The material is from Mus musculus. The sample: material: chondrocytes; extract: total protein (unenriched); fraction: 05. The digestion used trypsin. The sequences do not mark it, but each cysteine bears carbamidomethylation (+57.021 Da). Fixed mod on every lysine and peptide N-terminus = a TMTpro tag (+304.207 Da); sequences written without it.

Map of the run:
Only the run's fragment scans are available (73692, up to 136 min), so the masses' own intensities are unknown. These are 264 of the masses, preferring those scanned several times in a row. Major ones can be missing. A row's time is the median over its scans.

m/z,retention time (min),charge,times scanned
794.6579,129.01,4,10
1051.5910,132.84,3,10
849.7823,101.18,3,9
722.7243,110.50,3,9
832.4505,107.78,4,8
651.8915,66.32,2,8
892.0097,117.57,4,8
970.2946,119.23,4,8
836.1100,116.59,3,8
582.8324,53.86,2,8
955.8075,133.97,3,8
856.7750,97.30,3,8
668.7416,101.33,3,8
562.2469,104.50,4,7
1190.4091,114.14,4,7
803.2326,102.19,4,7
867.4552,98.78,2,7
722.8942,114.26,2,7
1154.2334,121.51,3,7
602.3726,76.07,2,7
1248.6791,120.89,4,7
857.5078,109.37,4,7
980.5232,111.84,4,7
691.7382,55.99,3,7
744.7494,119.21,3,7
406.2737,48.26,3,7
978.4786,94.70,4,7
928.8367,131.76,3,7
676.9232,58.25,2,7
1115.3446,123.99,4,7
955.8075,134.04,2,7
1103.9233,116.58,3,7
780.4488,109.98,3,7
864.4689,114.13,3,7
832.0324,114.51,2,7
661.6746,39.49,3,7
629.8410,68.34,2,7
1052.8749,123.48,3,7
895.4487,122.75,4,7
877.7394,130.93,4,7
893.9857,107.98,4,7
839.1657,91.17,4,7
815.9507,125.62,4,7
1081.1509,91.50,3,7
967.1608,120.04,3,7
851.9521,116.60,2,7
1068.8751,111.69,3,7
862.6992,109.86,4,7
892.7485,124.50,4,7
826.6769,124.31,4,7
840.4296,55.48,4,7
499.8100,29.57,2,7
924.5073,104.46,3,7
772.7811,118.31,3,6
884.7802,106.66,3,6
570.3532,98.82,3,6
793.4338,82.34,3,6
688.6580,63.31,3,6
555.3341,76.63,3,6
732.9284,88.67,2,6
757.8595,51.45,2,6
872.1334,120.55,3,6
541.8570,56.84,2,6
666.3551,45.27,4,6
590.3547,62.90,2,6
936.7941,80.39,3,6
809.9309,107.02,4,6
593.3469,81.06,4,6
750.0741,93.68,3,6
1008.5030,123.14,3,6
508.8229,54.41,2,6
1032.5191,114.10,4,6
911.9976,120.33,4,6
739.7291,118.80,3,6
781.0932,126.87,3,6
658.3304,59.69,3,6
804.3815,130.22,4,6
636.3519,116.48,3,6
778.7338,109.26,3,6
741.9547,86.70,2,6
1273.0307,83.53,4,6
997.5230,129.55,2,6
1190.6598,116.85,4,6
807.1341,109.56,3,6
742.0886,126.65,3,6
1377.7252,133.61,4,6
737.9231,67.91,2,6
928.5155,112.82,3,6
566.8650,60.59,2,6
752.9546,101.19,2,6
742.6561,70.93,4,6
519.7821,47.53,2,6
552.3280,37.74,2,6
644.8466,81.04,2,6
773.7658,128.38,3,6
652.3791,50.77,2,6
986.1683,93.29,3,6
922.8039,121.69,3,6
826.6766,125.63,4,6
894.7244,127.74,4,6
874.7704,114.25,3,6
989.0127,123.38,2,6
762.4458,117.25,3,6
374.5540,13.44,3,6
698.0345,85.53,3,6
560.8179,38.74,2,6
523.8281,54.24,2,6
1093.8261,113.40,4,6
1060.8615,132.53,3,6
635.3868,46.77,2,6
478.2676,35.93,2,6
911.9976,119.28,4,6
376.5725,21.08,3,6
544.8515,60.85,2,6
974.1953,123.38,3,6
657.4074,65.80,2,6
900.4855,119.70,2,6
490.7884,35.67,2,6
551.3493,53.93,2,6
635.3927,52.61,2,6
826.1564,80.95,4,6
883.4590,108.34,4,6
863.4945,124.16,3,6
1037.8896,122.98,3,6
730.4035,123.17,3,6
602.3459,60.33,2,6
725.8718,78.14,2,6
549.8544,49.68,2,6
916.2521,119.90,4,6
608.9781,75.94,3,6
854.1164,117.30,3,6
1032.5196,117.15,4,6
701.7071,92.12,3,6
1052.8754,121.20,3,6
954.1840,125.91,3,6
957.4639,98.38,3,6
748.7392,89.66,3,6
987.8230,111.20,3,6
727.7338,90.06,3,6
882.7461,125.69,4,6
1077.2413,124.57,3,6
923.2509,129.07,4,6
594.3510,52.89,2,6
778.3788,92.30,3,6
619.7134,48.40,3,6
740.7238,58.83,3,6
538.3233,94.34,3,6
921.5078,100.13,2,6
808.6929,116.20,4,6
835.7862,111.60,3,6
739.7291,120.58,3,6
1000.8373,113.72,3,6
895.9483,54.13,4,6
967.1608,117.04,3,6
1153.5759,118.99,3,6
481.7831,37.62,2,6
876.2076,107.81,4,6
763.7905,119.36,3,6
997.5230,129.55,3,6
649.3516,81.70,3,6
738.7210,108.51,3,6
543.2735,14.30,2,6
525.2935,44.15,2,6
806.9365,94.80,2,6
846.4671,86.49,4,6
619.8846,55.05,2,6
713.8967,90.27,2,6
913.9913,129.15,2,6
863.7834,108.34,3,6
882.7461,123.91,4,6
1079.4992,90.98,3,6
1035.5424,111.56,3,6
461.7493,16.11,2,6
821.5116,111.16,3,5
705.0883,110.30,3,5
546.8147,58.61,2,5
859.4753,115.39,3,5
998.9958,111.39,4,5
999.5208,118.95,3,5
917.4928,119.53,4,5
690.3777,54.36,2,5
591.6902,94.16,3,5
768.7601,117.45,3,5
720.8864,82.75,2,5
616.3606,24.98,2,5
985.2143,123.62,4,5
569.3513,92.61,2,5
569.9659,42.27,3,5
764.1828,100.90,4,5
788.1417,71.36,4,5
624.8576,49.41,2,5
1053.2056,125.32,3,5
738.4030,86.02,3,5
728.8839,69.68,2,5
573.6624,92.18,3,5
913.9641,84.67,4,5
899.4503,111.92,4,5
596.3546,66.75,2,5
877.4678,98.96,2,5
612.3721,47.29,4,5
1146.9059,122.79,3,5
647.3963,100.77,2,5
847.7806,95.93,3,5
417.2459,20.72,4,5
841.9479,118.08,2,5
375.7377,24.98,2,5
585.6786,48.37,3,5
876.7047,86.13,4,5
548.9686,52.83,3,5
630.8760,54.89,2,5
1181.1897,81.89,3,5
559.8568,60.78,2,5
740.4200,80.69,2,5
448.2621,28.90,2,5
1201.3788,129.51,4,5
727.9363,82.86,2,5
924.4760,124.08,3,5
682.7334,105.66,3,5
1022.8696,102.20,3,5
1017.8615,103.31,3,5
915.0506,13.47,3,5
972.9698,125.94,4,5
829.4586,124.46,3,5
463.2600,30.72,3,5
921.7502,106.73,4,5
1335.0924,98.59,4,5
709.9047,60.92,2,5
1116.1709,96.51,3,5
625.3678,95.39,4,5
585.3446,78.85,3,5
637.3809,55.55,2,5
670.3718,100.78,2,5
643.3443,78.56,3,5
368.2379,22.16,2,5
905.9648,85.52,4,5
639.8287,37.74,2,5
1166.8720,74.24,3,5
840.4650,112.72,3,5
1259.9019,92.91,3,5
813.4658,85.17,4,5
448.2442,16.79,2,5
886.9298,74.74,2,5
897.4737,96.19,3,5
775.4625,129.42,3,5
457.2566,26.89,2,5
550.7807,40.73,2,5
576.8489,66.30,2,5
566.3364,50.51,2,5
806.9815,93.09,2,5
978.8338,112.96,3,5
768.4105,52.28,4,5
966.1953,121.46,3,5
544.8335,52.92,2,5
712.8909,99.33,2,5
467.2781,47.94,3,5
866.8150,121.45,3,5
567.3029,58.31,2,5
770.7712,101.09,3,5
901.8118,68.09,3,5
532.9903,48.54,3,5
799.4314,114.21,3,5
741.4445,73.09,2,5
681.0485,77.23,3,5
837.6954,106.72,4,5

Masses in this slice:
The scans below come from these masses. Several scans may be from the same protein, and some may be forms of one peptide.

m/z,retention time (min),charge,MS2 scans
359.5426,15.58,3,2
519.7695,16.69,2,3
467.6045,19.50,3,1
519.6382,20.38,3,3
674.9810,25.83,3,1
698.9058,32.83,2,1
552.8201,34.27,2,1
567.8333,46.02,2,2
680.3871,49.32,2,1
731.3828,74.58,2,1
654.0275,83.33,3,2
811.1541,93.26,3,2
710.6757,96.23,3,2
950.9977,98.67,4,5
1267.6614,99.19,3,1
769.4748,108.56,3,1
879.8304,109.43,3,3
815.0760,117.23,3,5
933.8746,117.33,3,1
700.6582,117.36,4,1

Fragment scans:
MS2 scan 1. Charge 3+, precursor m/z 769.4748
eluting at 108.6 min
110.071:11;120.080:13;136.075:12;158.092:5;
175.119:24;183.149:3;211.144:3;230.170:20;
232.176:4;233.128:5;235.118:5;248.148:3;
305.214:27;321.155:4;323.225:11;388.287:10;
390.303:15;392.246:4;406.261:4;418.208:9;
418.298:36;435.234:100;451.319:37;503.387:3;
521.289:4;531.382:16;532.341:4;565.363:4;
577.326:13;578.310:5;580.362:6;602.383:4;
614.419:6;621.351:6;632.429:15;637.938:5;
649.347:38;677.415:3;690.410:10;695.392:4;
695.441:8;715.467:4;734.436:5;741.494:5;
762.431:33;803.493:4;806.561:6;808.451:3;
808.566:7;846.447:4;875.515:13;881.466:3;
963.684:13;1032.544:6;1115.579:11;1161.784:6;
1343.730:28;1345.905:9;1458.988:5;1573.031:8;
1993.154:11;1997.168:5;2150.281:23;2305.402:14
Fragment ions:
175.119,y1 +R
435.234,y3 +PY
1032.544,y9
1343.730,y12 +PTL
418.298,b1 +L
531.382,b2 +L
963.684,b3 +K
1161.784,b5 +PT
637.938,b6++ +L
1345.905,b7 +A
1458.988,b8 +L
1573.031,b9 +N
158.092,y1-NH3
321.155,y2-NH3
418.208,y3-NH3
390.303,a1
503.387,a2
136.075,imm(Y)
305.214,cleaved tag
Match: LLKPTLALNLADPYR (near certain)

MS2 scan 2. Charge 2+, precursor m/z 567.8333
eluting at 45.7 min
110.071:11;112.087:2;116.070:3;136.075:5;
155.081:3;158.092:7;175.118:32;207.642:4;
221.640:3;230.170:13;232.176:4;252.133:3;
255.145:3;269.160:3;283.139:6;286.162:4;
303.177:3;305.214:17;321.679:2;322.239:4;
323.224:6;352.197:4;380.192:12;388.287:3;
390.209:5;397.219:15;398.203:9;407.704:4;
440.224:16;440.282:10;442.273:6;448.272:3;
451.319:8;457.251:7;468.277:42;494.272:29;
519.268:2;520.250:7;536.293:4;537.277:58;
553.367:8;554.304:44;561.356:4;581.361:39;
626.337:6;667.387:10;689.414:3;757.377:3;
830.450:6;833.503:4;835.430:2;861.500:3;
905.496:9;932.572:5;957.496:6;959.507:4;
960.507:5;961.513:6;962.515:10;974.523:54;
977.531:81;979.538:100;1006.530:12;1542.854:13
Fragment ions:
175.118,y1 +R
303.177,y2 +Q
457.251,y4 +PG
554.304,y5 +P
667.387,y6 +I
468.277,b1 +Y
581.361,b2 +I
158.092,y1-NH3
440.224,y4-NH3
537.277,y5-NH3
440.282,a1
553.367,a2
252.133,PPG internal
283.139,PGQ internal
380.192,PPGQ internal
112.087,imm(R-NH3)
136.075,imm(Y)
305.214,cleaved tag
Match: YIPPGQR (near certain)

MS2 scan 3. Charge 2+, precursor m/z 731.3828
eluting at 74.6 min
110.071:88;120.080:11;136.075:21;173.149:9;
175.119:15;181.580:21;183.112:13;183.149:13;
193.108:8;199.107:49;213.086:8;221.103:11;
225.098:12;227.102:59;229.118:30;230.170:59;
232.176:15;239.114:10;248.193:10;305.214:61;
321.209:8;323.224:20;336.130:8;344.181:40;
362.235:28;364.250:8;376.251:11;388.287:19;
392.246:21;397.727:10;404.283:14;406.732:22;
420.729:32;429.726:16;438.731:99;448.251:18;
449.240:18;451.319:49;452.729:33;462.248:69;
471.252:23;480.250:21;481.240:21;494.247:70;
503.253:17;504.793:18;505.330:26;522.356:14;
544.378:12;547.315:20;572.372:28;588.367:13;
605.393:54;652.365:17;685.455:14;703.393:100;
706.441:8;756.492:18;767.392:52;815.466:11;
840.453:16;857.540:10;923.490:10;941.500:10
Fragment ions:
344.181,y3 +PEV
392.246,b1 +S
505.330,b2 +L
652.365,b3 +M(+15.99)
767.392,b4 +D
452.729,b5++ +H
503.253,b6++ +T
229.118,y2-H2O
588.367,b3-CH4SO
703.393,b4-CH4SO
840.453,b5-CH4SO
941.500,b6-CH4SO
494.247,b6-H2O++
364.250,a1
110.071,imm(H)
305.214,cleaved tag
Match: SLM(+15.99)DHTIPEV (near certain)
Likely also present: GPILATPGK [z=2] - y1 451.319, b3 572.372, y3 605.393, b4 685.455, y4 706.441, b5 756.492, b6 857.540

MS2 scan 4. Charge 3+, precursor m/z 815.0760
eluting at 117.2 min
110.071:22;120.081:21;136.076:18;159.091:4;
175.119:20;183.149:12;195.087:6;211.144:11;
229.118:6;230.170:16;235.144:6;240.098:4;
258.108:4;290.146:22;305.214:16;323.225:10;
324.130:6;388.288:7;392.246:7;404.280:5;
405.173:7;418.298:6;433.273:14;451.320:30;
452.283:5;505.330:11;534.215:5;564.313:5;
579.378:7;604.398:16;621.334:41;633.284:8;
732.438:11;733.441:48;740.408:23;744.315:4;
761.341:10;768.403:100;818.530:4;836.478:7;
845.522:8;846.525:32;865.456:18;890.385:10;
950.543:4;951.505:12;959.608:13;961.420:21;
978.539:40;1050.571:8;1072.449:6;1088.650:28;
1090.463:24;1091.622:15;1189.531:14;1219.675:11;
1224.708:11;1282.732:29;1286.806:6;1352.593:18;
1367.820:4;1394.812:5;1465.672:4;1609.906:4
Fragment ions:
175.119,y1 +R
290.146,y2 +D
405.173,y3 +D
534.215,y4 +E
633.284,y5 +V
761.341,y6 +Q
890.385,y7 +E
961.420,y8 +A
1090.463,y9 +E
1189.531,y10 +V
1352.593,y11 +Y
1465.672,y12 +I
433.273,b1 +Q
564.313,b2 +M
621.334,b3 +G
768.403,b4 +F
865.456,b5 +P
978.539,b6 +L
1091.622,b7 +I
744.315,y6-NH3
1072.449,y9-H2O
740.408,a4
950.543,a6
183.149,PL-CO internal
211.144,PL internal
229.118,VE internal
240.098,EQ-H2O internal
258.108,EQ internal
120.081,imm(F)
136.076,imm(Y)
305.214,cleaved tag
Match: QMGFPLIYVEAEQVEDDR (near certain)
Likely also present: SLVEIIEHGLVDEQQK [z=3] - y1 451.320, b2 505.330, y2 579.378, b3 604.398, b4 733.441, y4 836.478, b5 846.525, y5 951.505, b6 959.608, y6 1050.571, b7 1088.650, b9 1282.732, b12 1609.906

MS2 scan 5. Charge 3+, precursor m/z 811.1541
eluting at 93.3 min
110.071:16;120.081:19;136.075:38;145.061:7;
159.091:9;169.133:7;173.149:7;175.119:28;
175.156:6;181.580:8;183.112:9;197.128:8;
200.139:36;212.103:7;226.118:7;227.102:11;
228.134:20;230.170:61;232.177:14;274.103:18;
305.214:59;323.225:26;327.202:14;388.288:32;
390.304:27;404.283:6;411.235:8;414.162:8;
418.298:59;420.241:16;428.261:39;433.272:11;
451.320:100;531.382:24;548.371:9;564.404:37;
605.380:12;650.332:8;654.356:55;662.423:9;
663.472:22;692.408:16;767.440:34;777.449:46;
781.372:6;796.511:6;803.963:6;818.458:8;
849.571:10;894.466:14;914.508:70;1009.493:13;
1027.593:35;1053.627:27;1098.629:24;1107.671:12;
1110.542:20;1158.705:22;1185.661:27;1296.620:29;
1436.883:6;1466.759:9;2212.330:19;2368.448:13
Fragment ions:
451.320,y1 +K
564.404,y2 +L
663.472,y3 +V
849.571,y5 +SV
418.298,b1 +I
531.382,b2 +L
662.423,b3 +M
777.449,b4 +D
605.380,b5++ +K
1158.705,y8-CH4SO
390.304,a1
305.214,cleaved tag
Match: ILMDKPEM(+15.99)SVVLK (near certain)

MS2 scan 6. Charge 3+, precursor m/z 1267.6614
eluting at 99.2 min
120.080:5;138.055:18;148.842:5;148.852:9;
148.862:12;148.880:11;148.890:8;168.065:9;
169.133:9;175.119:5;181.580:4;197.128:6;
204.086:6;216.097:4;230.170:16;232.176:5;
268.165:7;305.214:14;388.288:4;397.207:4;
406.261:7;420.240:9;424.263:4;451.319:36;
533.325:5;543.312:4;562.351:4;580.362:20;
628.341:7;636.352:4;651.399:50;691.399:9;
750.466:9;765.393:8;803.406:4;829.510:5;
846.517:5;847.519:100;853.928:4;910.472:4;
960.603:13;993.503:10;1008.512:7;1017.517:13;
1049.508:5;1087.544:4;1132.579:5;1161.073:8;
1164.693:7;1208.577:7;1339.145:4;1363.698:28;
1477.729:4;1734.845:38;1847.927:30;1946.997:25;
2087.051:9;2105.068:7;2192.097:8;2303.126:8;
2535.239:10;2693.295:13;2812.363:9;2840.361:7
Fragment ions:
451.319,y1 +K
580.362,y2 +E
651.399,y3 +A
750.466,y4 +V
847.519,y5 +P
424.263,y5++
960.603,y6 +L
1164.693,y8 +GF
406.261,b1 +T
636.352,b3 +TE
765.393,b4 +E
993.503,b6 +LD
1363.698,b9 +RVD
803.406,b11++ +QN
1734.845,b12 +E
1847.927,b13 +L
1946.997,b14 +V
1017.517,b15++ +S
2105.068,b16 +A
2192.097,b17 +S
1161.073,b18++ +E
1477.729,b24++
562.351,y2-H2O
829.510,y5-H2O
1132.579,b7-NH3
1008.512,b15-H2O++
2087.051,b16-H2O
1087.544,b17-H2O++
2303.126,b18-H2O
1339.145,b22-NH3++
169.133,PV-CO internal
197.128,PV internal
216.097,SQ internal
268.165,PVA internal
397.207,PVAE internal
120.080,imm(F)
305.214,cleaved tag
Match: TTEELDRVDQNELVSASESQTGFLPVAEK (near certain)

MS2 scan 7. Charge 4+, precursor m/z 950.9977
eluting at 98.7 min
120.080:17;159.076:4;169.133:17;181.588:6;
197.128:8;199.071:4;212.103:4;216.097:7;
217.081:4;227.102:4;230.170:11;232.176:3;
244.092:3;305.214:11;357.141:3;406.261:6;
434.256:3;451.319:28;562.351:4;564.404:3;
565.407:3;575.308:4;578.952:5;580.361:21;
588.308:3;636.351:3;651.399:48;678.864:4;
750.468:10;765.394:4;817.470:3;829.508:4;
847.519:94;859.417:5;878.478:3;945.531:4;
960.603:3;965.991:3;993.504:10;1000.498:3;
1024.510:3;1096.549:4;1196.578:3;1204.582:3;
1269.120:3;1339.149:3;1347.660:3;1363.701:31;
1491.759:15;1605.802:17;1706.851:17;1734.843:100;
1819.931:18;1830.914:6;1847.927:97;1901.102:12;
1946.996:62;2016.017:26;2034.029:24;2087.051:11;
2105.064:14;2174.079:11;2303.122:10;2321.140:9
Same neutral mass as scan 6, at another charge. Recurring here: that scan's b14, b16, y1, y2, y3, y4, y5 and y6.
Fragment ions:
451.319,y1 +K
580.361,y2 +E
651.399,y3 +A
750.468,y4 +V
847.519,y5 +P
960.603,y6 +L
406.261,b1 +T
636.351,b3 +TE
765.394,b4 +E
878.478,b5 +L
993.504,b6 +D
575.308,b7++ +R
1363.701,b9 +VD
1491.759,b10 +Q
1605.802,b11 +N
1734.843,b12 +E
1847.927,b13 +L
1946.996,b14 +V
2034.029,b15 +S
2105.064,b16 +A
1096.549,b17++ +S
2321.140,b18 +E
1204.582,b19++ +S
1347.660,b22++ +QTG
562.351,y2-H2O
829.508,y5-H2O
859.417,b12-NH3++
1830.914,b13-NH3
2016.017,b15-H2O
2087.051,b16-H2O
2174.079,b17-H2O
2303.122,b18-H2O
1339.149,b22-NH3++
1706.851,a12
1819.931,a13
159.076,SA internal
169.133,PV-CO internal
197.128,PV internal
199.071,SE-H2O internal
216.097,SQ internal
217.081,SE internal
244.092,DQ internal
120.080,imm(F)
305.214,cleaved tag
Match: TTEELDRVDQNELVSASESQTGFLPVAEK (near certain)

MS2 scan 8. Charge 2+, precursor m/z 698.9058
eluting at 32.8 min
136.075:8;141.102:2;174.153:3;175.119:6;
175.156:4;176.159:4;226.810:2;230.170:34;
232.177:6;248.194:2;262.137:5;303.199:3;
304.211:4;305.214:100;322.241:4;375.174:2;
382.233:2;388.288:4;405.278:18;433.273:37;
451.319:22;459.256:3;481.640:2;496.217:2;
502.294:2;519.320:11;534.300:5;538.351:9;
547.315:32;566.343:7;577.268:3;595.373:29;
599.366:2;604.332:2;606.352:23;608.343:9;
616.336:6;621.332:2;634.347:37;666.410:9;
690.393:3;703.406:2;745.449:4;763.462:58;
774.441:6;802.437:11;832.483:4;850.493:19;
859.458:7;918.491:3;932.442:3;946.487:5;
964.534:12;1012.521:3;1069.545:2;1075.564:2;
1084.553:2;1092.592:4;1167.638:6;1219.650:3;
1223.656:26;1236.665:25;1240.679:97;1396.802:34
Fragment ions:
451.319,y1 +K
538.351,y2 +S
595.373,y3 +G
666.410,y4 +A
763.462,y5 +P
382.233,y5++
850.493,y6 +S
964.534,y7 +N
433.273,b1 +Q
547.315,b2 +N
634.347,b3 +S
802.437,b5 +PA
859.458,b6 +G
946.487,b7 +S
745.449,y5-H2O
832.483,y6-H2O
616.336,b3-H2O
405.278,a1
519.320,a2
606.352,a3
774.441,a5
918.491,a7
690.393,parent-NH3++
1396.802,parent
305.214,cleaved tag
Match: QNSPAGSK (near certain)

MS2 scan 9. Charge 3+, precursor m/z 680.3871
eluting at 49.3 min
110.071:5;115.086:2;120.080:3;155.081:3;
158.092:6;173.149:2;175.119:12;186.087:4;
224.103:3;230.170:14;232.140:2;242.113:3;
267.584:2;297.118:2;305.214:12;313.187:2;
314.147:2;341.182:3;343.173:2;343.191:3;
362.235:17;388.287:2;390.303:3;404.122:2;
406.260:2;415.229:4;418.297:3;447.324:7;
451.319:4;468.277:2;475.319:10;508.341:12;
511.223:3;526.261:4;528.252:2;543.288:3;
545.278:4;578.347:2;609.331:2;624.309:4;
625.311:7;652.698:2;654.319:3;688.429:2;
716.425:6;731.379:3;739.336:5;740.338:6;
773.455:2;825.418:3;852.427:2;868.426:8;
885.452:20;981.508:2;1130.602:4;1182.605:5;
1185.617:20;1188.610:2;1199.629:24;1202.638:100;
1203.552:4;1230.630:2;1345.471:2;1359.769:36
Fragment ions: no ion series assigned
Match: unknown

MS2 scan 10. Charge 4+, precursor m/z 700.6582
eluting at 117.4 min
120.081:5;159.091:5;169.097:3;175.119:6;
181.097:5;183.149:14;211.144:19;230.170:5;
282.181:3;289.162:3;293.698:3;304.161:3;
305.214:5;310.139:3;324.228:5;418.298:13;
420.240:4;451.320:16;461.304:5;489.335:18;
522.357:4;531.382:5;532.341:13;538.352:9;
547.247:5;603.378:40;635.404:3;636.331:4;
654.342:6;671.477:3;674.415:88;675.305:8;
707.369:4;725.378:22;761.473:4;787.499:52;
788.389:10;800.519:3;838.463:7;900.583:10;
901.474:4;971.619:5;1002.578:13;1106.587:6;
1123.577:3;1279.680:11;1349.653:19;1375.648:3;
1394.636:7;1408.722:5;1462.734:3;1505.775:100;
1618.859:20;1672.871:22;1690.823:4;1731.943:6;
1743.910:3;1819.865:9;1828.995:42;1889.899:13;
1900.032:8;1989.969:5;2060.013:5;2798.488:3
Fragment ions:
175.119,y1 +R
304.161,y2 +E
1279.680,y8
1408.722,y9 +E
1505.775,y10 +P
1618.859,y11 +L
1731.943,y12 +L
1828.995,y13 +P
1900.032,y14 +A
461.304,b2 +GV
532.341,b3 +A
603.378,b4 +A
674.415,b5 +A
787.499,b6 +L
900.583,b7 +L
971.619,b8 +A
169.097,AP internal
183.149,PL-CO internal
211.144,PL internal
282.181,LAP internal
324.228,PLL internal
305.214,cleaved tag
Match: GVAAALLAPLLPEGVKEEEER (near certain)
Likely also present: DFSALESQLQDTQELLQEENR [z=4] - y2 289.162, y4 547.247, b3 654.342, y5 675.305, b4 725.378, y6 788.389, b5 838.463, y7 901.474

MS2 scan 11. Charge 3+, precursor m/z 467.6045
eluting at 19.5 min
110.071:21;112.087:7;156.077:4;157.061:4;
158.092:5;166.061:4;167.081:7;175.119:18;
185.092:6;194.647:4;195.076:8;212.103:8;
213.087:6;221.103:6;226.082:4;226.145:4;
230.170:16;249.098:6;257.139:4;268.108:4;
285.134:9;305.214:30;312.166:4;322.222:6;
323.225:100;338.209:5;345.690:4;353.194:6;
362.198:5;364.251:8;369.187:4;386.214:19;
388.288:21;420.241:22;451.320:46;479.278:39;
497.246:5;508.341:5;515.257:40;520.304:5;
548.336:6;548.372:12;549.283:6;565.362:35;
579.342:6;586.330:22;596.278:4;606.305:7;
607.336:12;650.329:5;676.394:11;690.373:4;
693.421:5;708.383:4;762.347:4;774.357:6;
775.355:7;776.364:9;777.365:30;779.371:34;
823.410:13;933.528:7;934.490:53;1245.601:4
Fragment ions:
451.320,y1 +K
565.362,y2 +N
693.421,y3 +Q
479.278,b2 +SS
607.336,b3 +Q
708.383,b4 +T
548.336,y2-NH3
676.394,y3-NH3
690.373,b4-H2O
364.251,a1
579.342,a3
305.214,cleaved tag
Match: SSQTQNK (near certain)

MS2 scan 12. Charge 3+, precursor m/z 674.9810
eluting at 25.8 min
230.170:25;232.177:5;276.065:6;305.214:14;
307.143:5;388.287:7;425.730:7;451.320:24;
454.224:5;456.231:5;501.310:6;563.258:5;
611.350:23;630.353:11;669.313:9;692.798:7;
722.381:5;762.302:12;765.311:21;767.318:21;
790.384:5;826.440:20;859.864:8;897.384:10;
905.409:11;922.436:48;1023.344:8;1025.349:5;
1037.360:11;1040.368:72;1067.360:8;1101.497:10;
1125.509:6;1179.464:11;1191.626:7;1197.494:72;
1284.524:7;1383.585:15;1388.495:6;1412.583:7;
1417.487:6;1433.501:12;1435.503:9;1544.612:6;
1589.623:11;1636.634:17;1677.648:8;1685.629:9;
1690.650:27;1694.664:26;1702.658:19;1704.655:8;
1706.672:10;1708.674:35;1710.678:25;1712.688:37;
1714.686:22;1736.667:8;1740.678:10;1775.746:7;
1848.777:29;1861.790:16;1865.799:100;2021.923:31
Fragment ions:
451.320,y1 +K
611.350,y2 +C
826.440,y4 +SQ
1101.497,y6 +CD
922.436,b5
1197.494,b7 +CD
1284.524,b8 +S
1412.583,b9 +Q
722.381,y3-NH3
501.310,b2-NH3
630.353,b3-NH3
790.384,b4-NH3
905.409,b5-NH3
305.214,cleaved tag
Match: GRECDCDSQCK (near certain)

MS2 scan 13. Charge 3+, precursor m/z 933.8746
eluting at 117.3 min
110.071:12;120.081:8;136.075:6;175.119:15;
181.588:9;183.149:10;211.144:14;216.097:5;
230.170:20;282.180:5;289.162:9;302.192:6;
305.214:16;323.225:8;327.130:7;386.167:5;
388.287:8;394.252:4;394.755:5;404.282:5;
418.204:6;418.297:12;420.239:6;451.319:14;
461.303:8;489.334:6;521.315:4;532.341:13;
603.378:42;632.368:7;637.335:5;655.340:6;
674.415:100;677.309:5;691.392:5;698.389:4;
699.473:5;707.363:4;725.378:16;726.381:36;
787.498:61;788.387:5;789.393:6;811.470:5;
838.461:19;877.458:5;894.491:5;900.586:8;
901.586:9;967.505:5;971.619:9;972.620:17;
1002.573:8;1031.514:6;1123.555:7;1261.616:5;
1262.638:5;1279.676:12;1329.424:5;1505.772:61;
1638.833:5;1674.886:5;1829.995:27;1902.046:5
The same neutral mass as scan 10, in a different charge state and at about the same time. The peaks in common include that scan's b4, b5, b6, b7, b8, y1, y8 and y10.
Fragment ions:
175.119,y1 +R
1279.676,y8
1505.772,y10 +PE
461.303,b2 +GV
532.341,b3 +A
603.378,b4 +A
674.415,b5 +A
787.498,b6 +L
900.586,b7 +L
971.619,b8 +A
183.149,PL-CO internal
211.144,PL internal
282.180,LAP internal
691.392,KEE internal
305.214,cleaved tag
901.586,b7 isotope
Match: GVAAALLAPLLPEGVKEEEER (near certain)
Likely also present: DFSALESQLQDTQELLQEENR [z=3] - y2 289.162, y3 418.204, b4 725.378, y6 788.387, b5 838.461, b6 967.505

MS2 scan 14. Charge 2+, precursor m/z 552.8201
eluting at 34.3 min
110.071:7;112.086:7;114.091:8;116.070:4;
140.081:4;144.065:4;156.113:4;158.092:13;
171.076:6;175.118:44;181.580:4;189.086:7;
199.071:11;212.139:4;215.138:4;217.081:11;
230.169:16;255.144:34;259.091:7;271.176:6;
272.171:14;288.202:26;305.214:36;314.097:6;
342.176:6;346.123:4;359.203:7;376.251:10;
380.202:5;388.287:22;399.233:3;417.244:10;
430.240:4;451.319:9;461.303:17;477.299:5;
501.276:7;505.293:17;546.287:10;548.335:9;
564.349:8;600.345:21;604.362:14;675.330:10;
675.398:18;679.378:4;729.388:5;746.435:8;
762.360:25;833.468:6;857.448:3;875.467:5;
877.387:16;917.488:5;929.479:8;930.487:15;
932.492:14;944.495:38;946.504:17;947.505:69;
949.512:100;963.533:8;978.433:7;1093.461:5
Fragment ions:
175.118,y1 +R
272.171,y2 +P
359.203,y3 +S
430.240,y4 +A
501.276,y5 +A
600.345,y6 +V
729.388,y7 +E
376.251,b1 +A
505.293,b2 +E
604.362,b3 +V
675.398,b4 +A
746.435,b5 +A
833.468,b6 +S
158.092,y1-NH3
255.144,y2-NH3
342.176,y3-NH3
477.299,a2
112.086,imm(R-NH3)
305.214,cleaved tag
Match: AEVAASPR (near certain)

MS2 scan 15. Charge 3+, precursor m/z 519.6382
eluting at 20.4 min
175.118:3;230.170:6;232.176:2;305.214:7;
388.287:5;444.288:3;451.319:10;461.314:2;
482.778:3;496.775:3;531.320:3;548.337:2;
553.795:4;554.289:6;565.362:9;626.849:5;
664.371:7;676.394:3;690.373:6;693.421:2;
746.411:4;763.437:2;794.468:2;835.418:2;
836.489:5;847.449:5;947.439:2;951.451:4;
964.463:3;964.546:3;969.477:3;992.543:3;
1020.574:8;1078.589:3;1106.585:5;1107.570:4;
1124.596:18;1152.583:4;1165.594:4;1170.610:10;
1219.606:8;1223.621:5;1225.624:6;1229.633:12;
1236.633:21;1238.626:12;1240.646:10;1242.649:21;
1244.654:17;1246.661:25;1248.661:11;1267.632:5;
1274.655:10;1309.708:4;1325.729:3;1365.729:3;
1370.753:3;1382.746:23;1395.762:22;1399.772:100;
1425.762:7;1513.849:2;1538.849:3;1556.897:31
Relative to scan 11, the neutral mass is about 156.10 Da heavier. Shared peaks include scan 11's y1, y2 and y3. Moved by the same mass: that scan's b3 to 763.437 (b4 here).
Fragment ions:
451.319,y1 +K
565.362,y2 +N
693.421,y3 +Q
794.468,y4 +T
461.314,b1 +R
763.437,b4 +SSQ
992.543,b6 +TQ
496.775,b6++
1106.585,b7 +N
553.795,b7++
676.394,y3-NH3
1078.589,y7-H2O
531.320,b2-NH3
746.411,b4-NH3
964.546,a6
1556.897,parent
305.214,cleaved tag
Match: RSSQTQNK (very likely)

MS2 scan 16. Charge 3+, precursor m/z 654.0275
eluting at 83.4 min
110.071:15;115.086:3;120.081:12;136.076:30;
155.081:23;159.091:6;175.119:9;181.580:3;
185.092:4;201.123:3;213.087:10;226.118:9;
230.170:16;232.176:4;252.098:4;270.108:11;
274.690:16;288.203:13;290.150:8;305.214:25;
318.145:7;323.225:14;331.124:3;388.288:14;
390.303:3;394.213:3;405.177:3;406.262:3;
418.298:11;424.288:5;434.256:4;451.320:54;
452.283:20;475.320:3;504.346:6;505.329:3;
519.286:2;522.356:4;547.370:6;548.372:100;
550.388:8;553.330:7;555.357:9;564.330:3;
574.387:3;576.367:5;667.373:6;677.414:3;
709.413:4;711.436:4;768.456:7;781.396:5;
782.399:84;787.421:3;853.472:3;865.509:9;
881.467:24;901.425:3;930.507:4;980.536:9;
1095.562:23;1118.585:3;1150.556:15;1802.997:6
Fragment ions:
451.320,y1 +K
548.372,y2 +P
274.690,y2++
711.436,y3 +Y
768.456,y4 +G
865.509,y5 +P
452.283,b1 +F
553.330,b2 +T
667.373,b3 +N
782.399,b4 +D
881.467,b5 +V
980.536,b6 +V
1095.562,b7 +D
424.288,a1
853.472,a5
155.081,PG internal
185.092,DP-CO internal
213.087,DP internal
270.108,DPG internal
318.145,PGY internal
331.124,TND internal
120.081,imm(F)
136.076,imm(Y)
305.214,cleaved tag
Match: FTNDVVDPGYPK (near certain)

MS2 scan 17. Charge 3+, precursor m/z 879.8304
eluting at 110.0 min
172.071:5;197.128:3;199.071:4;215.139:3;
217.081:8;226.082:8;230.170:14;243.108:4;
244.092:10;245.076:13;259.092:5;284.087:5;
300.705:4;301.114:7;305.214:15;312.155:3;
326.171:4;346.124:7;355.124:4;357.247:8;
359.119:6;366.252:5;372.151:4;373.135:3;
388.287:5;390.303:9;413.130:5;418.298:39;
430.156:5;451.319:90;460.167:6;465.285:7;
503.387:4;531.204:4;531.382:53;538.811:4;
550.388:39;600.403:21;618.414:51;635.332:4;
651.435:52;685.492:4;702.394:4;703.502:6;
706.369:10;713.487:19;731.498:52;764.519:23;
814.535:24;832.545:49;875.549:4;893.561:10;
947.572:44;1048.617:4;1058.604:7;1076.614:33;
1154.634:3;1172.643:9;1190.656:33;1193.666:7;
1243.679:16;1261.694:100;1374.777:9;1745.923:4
Fragment ions: no ion series assigned
Match: unidentified

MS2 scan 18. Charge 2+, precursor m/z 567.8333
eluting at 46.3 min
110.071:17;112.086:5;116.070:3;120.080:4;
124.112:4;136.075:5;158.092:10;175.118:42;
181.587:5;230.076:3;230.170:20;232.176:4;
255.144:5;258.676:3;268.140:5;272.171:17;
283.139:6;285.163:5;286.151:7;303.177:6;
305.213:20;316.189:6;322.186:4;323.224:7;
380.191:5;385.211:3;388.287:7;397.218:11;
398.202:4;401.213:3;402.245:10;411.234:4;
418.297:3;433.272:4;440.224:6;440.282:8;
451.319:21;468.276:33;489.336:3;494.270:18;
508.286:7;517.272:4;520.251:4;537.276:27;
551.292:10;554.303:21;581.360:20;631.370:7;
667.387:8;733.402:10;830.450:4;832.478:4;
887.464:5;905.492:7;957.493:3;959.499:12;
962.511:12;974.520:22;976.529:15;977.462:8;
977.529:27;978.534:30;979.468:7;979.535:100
The same precursor as scan 2. The peaks in common include scan 2's b1, b2, y1, y2, y5 and y6.
Fragment ions:
175.118,y1 +R
303.177,y2 +Q
554.303,y5 +PPG
667.387,y6 +I
468.276,b1 +Y
581.360,b2 +I
832.478,b5 +PPG
158.092,y1-NH3
285.163,y2-H2O
286.151,y2-NH3
440.224,y4-NH3
537.276,y5-NH3
440.282,a1
283.139,PGQ internal
380.191,PPGQ internal
112.086,imm(R-NH3)
136.075,imm(Y)
305.213,cleaved tag
Match: YIPPGQR (very likely)

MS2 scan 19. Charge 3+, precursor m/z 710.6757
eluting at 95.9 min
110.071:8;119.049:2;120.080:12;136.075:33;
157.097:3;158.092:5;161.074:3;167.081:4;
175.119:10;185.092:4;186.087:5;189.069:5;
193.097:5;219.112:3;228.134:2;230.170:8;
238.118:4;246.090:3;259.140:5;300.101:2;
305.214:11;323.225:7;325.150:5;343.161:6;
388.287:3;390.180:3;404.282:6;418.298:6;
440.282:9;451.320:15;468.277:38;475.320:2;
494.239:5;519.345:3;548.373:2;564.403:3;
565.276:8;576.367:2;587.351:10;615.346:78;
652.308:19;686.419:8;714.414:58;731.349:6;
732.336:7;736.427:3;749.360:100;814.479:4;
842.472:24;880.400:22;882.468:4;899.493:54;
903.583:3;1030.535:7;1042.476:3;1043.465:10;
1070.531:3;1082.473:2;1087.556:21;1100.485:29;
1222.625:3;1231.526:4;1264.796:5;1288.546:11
Fragment ions:
175.119,y1 +R
494.239,y4 +SMT
565.276,y5 +A
652.308,y6 +S
749.360,y7 +P
880.400,y8 +M
1043.465,y9 +Y
1100.485,y10 +G
1231.526,y11 +M
1288.546,y12 +G
468.277,b1 +Y
615.346,b2 +F
714.414,b3 +V
842.472,b4 +Q
899.493,b5 +G
1030.535,b6 +M
1087.556,b7 +G
158.092,y1-NH3
259.140,y2-NH3
390.180,y3-NH3
731.349,y7-H2O
732.336,y7-NH3
1082.473,y10-H2O
882.468,b5-NH3
1070.531,b7-NH3
440.282,a1
587.351,a2
686.419,a3
814.479,a4
157.097,PS-CO internal
161.074,GM-CO internal
167.081,PS-H2O internal
185.092,PS internal
186.087,QG internal
189.069,GM internal
228.134,VQ internal
246.090,GMG internal
343.161,PSAS internal
120.080,imm(F)
136.075,imm(Y)
305.214,cleaved tag
Match: YFVQGMGYMPSASMTR (near certain)

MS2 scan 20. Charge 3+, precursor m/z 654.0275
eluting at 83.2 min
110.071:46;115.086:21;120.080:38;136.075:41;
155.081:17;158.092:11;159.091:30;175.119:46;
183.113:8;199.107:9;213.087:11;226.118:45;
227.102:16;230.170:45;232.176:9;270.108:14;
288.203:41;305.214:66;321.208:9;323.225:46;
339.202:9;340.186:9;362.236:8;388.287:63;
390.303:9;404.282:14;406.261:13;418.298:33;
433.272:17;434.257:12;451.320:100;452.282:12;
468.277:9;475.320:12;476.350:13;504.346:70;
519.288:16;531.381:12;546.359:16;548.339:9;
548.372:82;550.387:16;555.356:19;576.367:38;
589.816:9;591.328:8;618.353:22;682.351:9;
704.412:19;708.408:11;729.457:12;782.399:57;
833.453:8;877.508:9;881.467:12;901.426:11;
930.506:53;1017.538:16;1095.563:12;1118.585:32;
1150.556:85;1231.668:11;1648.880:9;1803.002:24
The same precursor as scan 16 and at about the same time. The peaks in common include that scan's b1, b4, b5, b7, y1 and y2.
Fragment ions:
451.320,y1 +K
548.372,y2 +P
452.282,b1 +F
782.399,b4 +TND
881.467,b5 +V
1095.563,b7 +VD
270.108,DPG internal
120.080,imm(F)
136.075,imm(Y)
305.214,cleaved tag
Match: FTNDVVDPGYPK (near certain)

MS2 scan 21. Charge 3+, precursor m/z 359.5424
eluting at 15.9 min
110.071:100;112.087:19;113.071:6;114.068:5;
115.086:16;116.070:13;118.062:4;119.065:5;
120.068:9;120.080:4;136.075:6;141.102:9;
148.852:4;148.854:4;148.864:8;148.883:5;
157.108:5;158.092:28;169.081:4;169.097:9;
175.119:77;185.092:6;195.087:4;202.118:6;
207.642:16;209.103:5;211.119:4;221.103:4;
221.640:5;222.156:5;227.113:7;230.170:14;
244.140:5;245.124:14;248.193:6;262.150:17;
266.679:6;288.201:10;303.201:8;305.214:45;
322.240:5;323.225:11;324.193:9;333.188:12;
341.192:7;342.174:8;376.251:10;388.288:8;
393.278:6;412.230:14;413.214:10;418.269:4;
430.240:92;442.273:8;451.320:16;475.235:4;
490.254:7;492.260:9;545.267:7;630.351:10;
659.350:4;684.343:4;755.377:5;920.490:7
Fragment ions:
175.119,y1 +R
262.150,y2 +S
333.188,y3 +A
430.240,y4 +P
545.267,y5 +D
376.251,b1 +A
266.679,b2++ +R
324.193,b3++ +D
157.108,y1-H2O
158.092,y1-NH3
244.140,y2-H2O
245.124,y2-NH3
412.230,y4-H2O
413.214,y4-NH3
684.343,y6-NH3
630.351,b3-NH3
112.087,imm(R-NH3)
305.214,cleaved tag
Match: ARDPASR (near certain)

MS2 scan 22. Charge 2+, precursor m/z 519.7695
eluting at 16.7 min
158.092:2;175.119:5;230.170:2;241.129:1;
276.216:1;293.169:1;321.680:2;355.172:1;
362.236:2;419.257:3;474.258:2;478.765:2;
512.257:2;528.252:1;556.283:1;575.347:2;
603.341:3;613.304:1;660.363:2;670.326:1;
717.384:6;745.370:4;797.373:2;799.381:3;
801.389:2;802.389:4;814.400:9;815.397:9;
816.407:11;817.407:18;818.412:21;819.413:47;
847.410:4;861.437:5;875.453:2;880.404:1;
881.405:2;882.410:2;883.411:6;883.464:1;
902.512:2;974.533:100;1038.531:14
Fragment ions:
175.119,y1 +R
362.236,b1 +G
419.257,b2 +G
603.341,b4 +PS
660.363,b5 +G
717.384,b6 +G
158.092,y1-NH3
556.283,y6-CH4SO
613.304,y7-CH4SO
575.347,a4
1038.531,parent
Match: GGPSGGM(+15.99)R (very likely)

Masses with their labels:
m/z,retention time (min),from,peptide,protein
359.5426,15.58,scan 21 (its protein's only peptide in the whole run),ARDPASR,Ints6l (or a close relative) (rests on one peptide)
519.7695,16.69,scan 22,GGPSGGM(+15.99)R,G3bp1
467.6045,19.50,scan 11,SSQTQNK,Set
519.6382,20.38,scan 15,RSSQTQNK,Set
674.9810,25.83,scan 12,GRECDCDSQCK,Prg4
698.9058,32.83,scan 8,QNSPAGSK,Atxn2
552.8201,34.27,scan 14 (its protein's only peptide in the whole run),AEVAASPR,Ccdc8 (rests on one peptide)
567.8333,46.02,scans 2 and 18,YIPPGQR,Atxn2
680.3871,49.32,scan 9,unlabelled,-
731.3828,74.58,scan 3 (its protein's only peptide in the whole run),SLM(+15.99)DHTIPEV,Sdcbp (rests on one peptide)
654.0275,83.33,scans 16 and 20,FTNDVVDPGYPK,Prg4
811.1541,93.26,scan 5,ILMDKPEM(+15.99)SVVLK,Npepps
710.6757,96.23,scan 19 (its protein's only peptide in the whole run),YFVQGMGYMPSASMTR,Ndrg1 (rests on one peptide)
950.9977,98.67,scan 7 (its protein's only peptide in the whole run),TTEELDRVDQNELVSASESQTGFLPVAEK,Slc7a1 (rests on one peptide)
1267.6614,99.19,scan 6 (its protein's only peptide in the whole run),TTEELDRVDQNELVSASESQTGFLPVAEK,Slc7a1 (rests on one peptide)
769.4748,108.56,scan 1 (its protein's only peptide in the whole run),LLKPTLALNLADPYR,Junb (rests on one peptide)
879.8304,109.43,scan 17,unlabelled,-
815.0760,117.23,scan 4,QMGFPLIYVEAEQVEDDR,Npepps
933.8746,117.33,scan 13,GVAAALLAPLLPEGVKEEEER,Fnbp4
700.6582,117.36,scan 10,GVAAALLAPLLPEGVKEEEER,Fnbp4

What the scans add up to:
- Scans 2, 8 and 18: 2 peptides of Ataxin-2 (Atxn2, O70305). These scans cover residues 462-468 and 725-732 of its 1285 residues.
- Scans 4 and 5: 2 peptides of Puromycin-sensitive aminopeptidase (Npepps, Q11011). These scans cover residues 501-518 and 560-572 of its 920 residues.
- Scans 11 and 15: 2 peptides of Protein SET (Set, Q9EQU5). These scans cover residues 181-188 of its 289 residues.
- Scans 12, 16 and 20: 2 peptides of Proteoglycan 4 (Prg4, Q9JM99). These scans cover residues 81-91 and 868-879 of its 1054 residues.